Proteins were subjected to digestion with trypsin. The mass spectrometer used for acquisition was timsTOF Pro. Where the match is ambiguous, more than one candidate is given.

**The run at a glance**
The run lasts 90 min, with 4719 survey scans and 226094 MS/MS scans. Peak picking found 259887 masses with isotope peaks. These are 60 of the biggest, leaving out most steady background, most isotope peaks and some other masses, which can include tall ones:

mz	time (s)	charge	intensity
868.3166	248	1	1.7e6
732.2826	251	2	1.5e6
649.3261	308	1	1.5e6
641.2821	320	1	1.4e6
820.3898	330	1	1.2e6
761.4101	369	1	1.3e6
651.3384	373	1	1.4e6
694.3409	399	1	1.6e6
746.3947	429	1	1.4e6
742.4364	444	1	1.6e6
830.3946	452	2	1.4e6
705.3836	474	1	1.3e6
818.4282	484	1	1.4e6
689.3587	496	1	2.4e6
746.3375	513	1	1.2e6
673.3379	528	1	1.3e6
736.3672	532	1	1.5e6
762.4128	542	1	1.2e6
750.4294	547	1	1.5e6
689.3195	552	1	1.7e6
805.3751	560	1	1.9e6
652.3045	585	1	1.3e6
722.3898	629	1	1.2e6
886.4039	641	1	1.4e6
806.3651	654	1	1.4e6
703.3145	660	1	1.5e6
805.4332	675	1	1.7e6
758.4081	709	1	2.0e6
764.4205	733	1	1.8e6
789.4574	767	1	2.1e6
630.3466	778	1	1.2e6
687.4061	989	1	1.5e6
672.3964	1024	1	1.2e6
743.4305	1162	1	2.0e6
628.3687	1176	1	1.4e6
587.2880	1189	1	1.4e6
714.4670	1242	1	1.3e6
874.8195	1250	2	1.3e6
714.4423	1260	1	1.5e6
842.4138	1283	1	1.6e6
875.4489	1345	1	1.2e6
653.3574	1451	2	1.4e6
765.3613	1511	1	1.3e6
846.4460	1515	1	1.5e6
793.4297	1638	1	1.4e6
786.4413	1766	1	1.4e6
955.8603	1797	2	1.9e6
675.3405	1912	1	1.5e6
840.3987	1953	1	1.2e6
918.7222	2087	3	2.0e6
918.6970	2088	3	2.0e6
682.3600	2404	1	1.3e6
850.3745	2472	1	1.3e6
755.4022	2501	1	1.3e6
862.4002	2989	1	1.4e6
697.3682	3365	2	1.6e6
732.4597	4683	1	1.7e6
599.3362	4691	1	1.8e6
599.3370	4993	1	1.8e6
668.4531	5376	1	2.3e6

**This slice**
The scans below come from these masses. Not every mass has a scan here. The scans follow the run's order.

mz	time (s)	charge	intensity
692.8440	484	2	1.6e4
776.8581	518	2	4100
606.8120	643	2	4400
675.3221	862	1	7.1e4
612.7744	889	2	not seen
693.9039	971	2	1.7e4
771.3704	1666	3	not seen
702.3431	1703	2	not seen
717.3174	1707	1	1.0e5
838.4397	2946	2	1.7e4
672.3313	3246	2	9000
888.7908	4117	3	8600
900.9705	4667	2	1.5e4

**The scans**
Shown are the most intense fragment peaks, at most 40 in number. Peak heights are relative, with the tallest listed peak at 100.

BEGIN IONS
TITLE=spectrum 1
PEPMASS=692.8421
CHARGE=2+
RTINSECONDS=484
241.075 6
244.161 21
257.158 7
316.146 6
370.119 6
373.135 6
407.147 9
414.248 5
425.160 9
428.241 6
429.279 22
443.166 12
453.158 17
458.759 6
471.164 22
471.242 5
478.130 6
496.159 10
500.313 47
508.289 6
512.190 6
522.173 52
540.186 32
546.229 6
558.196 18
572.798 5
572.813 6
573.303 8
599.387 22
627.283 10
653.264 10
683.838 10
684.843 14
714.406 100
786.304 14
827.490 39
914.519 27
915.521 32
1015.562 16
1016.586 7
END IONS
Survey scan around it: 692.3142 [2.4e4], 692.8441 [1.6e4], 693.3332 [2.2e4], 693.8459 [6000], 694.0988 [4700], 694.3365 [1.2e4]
Potential peptides:
1. (-18.01)-EEETSIDVAGKPK, 0.75
Ions assigned: 241.08 -> b2+ | 244.16 -> y2+ | 257.16 -> int. AGK | 316.15 -> int. SID | 370.12 -> b3+ | 414.25 -> y8++ | 429.28 -> y4+ | 453.16 -> b4-H2O+ | 471.16 -> b4+ | 500.31 -> y5+ | 508.29 -> y10++ | 540.19 -> b5-H2O+ | 558.20 -> b5+ | 572.81 -> y11++ | 599.39 -> y6+ | 653.26 -> b6-H2O+ | 683.84 -> parent-H2O++ | 714.41 -> y7+ | 786.30 -> b7+ | 827.49 -> y8+ | 914.52 -> y9+ | 1015.56 -> y10+

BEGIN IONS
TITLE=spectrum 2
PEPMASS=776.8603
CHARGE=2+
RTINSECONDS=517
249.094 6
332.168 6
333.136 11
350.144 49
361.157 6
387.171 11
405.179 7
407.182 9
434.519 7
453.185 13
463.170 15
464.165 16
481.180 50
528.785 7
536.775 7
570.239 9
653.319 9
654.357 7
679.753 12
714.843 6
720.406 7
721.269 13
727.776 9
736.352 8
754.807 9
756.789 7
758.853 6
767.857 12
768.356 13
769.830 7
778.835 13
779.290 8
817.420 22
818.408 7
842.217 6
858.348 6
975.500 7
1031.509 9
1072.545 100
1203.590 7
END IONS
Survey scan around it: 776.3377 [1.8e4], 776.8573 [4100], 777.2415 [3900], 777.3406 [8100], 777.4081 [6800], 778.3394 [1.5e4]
Potential peptides:
1. (-18.01)-EHTMPSAYTQHLR, 0.65
Ions assigned: 249.09 -> b2+ | 333.14 -> b6++ | 350.14 -> b3+ | 453.19 -> a4+ | 463.17 -> b4-H2O+ | 481.18 -> b4+ | 536.78 -> y9++ | 654.36 -> y5+ | 767.86 -> parent-H2O++ | 768.36 -> parent-NH3++ | 817.42 -> y6+ | 975.50 -> y8+ | 1072.55 -> y9+ | 1203.59 -> y10+

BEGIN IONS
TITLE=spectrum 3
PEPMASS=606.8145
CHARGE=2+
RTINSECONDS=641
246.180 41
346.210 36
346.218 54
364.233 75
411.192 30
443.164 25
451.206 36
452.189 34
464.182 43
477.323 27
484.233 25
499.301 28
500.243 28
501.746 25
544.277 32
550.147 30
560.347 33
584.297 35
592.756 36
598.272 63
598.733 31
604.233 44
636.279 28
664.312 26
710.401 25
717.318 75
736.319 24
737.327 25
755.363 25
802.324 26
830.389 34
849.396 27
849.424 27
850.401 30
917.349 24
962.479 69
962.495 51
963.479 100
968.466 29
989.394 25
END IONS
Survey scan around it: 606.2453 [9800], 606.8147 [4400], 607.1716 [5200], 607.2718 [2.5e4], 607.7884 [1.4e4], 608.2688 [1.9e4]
Potential peptides:
1. HIIITC(+57.02)NDVK, 0.90
Ions assigned: 246.18 -> y2+ | 346.22 -> b3-H2O+ | 364.23 -> b3+ | 477.32 -> b4+ | 484.23 -> b8++ | 560.35 -> b5-H2O+ | 736.32 -> y6+ | 849.42 -> y7+ | 962.50 -> y8+

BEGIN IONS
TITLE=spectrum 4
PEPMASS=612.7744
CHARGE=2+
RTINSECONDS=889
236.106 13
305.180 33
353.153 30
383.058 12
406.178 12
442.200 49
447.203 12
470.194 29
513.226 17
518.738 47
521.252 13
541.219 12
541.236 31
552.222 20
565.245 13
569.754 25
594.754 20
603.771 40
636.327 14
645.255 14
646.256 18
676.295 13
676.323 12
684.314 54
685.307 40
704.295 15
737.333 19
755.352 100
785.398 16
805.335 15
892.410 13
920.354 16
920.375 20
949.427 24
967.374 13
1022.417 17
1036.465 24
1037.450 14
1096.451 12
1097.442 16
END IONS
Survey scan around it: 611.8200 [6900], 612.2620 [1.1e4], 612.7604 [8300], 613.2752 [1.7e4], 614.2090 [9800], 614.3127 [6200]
Potential peptides:
1. STSGHAYTDTGK, 0.99
Ions assigned: 305.18 -> y3+ | 353.15 -> int. SGHA | 442.20 -> a5+ | 470.19 -> b5+ | 518.74 -> y10++ | 521.25 -> y5+ | 541.24 -> b6+ | 603.77 -> parent-H2O++ | 684.31 -> y6+ | 704.30 -> b7+ | 737.33 -> y7-H2O+ | 755.35 -> y7+ | 805.34 -> b8+ | 892.41 -> y8+ | 920.38 -> b9+ | 949.43 -> y9+ | 1036.47 -> y10+

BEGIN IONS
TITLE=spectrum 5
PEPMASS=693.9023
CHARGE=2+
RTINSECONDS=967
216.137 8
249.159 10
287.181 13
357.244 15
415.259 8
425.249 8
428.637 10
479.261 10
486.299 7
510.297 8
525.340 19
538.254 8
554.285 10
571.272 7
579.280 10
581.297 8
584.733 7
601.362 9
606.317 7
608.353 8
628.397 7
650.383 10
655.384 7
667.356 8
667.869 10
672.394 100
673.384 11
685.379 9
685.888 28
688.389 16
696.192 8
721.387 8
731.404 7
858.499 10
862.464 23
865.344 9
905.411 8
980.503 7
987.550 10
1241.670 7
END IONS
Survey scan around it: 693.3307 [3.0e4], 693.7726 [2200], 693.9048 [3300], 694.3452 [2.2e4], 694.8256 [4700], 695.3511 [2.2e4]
Potential peptides:
1. K(+43.01)QTKGLYPAPLK, 0.30
2. KQTK(+43.01)GLYPAPLK, 0.05
Ions assigned (best match): 357.24 -> y3+ | 525.34 -> y5+ | 608.35 -> y11++ | 685.38 -> parent-NH3++ | 688.39 -> y6+ | 858.50 -> y8+ | 862.46 -> b7+

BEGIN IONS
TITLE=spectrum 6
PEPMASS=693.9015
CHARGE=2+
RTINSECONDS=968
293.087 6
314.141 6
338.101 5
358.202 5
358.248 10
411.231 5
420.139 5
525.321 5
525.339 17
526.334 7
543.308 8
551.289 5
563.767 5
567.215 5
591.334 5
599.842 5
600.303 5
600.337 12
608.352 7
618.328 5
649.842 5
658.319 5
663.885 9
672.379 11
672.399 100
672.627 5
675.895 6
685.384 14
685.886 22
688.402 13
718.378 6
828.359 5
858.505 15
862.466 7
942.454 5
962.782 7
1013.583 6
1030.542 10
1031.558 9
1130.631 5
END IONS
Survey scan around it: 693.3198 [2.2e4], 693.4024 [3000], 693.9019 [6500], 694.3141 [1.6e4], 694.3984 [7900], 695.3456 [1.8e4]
Potential peptides:
1. K(+43.01)QTKGLYPAPLK, 0.25
2. KQTK(+43.01)GLYPAPLK, 0.10
Ions assigned (best match): 525.34 -> y5+ | 599.84 -> y11-NH3++ | 608.35 -> y11++ | 685.38 -> parent-NH3++ | 685.89 -> parent-NH3++ iso1 | 688.40 -> y6+ | 858.51 -> y8+ | 862.47 -> b7+

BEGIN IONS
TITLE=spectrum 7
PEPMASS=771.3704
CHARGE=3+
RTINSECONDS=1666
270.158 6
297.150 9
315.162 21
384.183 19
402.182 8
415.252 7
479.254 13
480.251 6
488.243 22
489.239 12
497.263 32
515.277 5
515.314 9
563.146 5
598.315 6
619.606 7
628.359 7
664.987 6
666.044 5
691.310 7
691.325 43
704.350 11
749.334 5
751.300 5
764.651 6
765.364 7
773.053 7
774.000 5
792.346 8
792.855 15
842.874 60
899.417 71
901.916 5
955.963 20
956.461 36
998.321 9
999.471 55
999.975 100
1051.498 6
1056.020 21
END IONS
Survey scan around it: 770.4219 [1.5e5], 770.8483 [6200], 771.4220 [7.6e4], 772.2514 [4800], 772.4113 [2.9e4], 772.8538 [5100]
Potential peptides:
1. NSISLITSDPEEHC(+57.02)LKPESR, 0.90
Ions assigned: 297.15 -> b3-H2O+ | 315.16 -> b3+ | 384.18 -> b4-H2O+ | 415.25 -> int. SLIT | 488.24 -> y4+ | 497.26 -> b5-H2O+ | 515.28 -> b5+ | 598.32 -> y5-H2O+ | 628.36 -> b6+ | 691.33 -> y11++ | 704.35 -> y18+++ | 765.36 -> parent-H2O+++ | 792.35 -> b14++ | 842.87 -> y14++ | 899.42 -> y15++ | 955.96 -> y16++ | 956.46 -> y16++ iso1 | 999.47 -> y17++ | 999.98 -> y17++ iso1 | 1056.02 -> y18++

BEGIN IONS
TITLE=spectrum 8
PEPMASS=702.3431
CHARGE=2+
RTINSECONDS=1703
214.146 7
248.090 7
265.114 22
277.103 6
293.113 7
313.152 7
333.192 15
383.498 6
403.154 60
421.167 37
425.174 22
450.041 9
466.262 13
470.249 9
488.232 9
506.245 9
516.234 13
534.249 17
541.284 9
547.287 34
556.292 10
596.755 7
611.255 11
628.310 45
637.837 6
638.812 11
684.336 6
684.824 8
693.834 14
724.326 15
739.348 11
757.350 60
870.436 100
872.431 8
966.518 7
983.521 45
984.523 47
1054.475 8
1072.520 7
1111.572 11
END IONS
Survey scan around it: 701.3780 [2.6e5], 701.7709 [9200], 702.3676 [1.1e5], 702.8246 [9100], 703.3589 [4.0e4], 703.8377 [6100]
Potential peptides:
1. EYQIIESAHWK, 0.99
Ions assigned: 265.11 -> a2+ | 293.11 -> b2+ | 333.19 -> y2+ | 403.15 -> b3-H2O+ | 421.17 -> b3+ | 425.17 -> int. ESAH | 470.25 -> y3+ | 516.23 -> b4-H2O+ | 534.25 -> b4+ | 541.28 -> y4+ | 547.29 -> y9-H2O++ | 556.29 -> y9++ | 628.31 -> y5+ | 637.84 -> y10++ | 693.83 -> parent-NH3++ | 739.35 -> y6-H2O+ | 757.35 -> y6+ | 870.44 -> y7+ | 966.52 -> y8-NH3+ | 983.52 -> y8+ | 984.52 -> y8+ iso1 | 1054.48 -> b9-NH3+ | 1111.57 -> y9+

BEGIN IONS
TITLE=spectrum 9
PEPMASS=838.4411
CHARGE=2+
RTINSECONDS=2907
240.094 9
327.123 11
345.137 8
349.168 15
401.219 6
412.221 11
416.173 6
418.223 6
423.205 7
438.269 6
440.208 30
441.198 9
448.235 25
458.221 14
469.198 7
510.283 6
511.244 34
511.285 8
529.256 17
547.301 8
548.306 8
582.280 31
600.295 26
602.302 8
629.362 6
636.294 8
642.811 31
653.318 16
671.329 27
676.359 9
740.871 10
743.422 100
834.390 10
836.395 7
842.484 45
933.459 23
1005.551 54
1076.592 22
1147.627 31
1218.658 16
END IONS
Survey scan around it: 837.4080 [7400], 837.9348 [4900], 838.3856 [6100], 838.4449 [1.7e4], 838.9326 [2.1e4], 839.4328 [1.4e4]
Potential peptides:
1. EQSLAAAYVPVVVN(+0.98)SK, 0.95
Ions assigned: 240.09 -> b2-H2O+ | 327.12 -> b3-H2O+ | 345.14 -> b3+ | 349.17 -> y3+ | 440.21 -> b4-H2O+ | 441.20 -> b4-NH3+ | 448.24 -> y4+ | 458.22 -> b4+ | 511.24 -> b5-H2O+ | 529.26 -> b5+ | 547.30 -> y5+ | 582.28 -> b6-H2O+ | 600.30 -> b6+ | 653.32 -> b7-H2O+ | 671.33 -> b7+ | 743.42 -> y7+ | 834.39 -> b8+ | 842.48 -> y8+ | 933.46 -> b9+ | 1005.55 -> y9+ | 1076.59 -> y10+ | 1147.63 -> y11+ | 1218.66 -> y12+

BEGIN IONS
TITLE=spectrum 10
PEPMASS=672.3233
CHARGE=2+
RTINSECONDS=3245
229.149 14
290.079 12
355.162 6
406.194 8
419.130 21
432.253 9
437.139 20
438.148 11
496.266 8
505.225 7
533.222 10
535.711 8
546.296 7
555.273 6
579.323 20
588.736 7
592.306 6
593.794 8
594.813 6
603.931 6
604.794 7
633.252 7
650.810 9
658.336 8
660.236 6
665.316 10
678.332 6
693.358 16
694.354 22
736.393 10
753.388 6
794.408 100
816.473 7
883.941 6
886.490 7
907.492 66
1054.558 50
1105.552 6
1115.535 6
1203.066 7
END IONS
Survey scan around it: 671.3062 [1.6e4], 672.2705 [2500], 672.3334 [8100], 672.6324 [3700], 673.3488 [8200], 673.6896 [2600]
Potential peptides:
1. EC(+57.02)FITNFISGR, 0.90
Ions assigned: 290.08 -> b2+ | 419.13 -> b3-H2O+ | 432.25 -> y4+ | 579.32 -> y5+ | 693.36 -> y6+ | 794.41 -> y7+ | 907.49 -> y8+ | 1054.56 -> y9+

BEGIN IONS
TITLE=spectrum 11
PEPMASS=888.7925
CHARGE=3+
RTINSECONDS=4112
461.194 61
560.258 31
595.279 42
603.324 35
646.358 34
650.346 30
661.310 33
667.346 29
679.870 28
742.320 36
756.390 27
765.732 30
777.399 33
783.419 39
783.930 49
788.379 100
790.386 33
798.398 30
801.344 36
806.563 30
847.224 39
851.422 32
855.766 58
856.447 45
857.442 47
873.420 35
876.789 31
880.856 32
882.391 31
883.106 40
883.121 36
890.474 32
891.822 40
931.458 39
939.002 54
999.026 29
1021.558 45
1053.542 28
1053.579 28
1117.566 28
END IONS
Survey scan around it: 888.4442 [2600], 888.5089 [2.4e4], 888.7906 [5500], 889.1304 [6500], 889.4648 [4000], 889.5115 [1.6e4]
Potential peptides:
1. VPSFELDPDVPLQASLVHTTETIR, 0.60
Ions assigned: 783.42 -> y14++ | 788.38 -> b7+ | 855.77 -> y23+++ | 857.44 -> y7+ | 883.12 -> parent-NH3+++ | 890.47 -> y16++ | 939.00 -> y17++ | 1117.57 -> y20++

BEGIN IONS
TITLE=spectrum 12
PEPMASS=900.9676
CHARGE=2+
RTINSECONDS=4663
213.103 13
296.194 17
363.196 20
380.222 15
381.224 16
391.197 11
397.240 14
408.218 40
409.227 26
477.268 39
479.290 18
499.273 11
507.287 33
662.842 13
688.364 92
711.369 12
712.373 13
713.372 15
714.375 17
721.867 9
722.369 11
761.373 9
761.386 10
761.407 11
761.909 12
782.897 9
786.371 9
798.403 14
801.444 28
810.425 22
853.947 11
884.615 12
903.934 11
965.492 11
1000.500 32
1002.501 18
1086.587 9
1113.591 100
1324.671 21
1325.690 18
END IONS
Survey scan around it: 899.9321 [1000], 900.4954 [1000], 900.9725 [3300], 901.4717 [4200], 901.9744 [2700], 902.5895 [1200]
Potential peptides:
1. TPVLSSQTWLPNPVVY, 0.75
Ions assigned: 296.19 -> int. PVV | 380.22 -> y3+ | 397.24 -> int. PVLS | 408.22 -> int. PNPV | 477.27 -> y4+ | 507.29 -> int. PNPVV | 688.36 -> y6+ | 713.37 -> b7+ | 801.44 -> y7+ | 1000.50 -> b9+ | 1113.59 -> b10+ | 1324.67 -> b12+

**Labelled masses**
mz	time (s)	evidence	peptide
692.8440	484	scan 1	(-18.01)-EEETSIDVAGKPK (uncertain)
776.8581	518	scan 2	(-18.01)-EHTMPSAYTQHLR (uncertain)
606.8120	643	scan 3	HIIITC(+57.02)NDVK
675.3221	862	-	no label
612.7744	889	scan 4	STSGHAYTDTGK
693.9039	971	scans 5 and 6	K(+43.01)QTKGLYPAPLK (only a guess)
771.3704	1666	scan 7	NSISLITSDPEEHC(+57.02)LKPESR
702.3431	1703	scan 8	EYQIIESAHWK
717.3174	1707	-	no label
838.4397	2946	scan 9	EQSLAAAYVPVVVN(+0.98)SK
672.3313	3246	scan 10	EC(+57.02)FITNFISGR
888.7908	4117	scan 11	VPSFELDPDVPLQASLVHTTETIR (uncertain)
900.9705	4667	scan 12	TPVLSSQTWLPNPVVY (uncertain)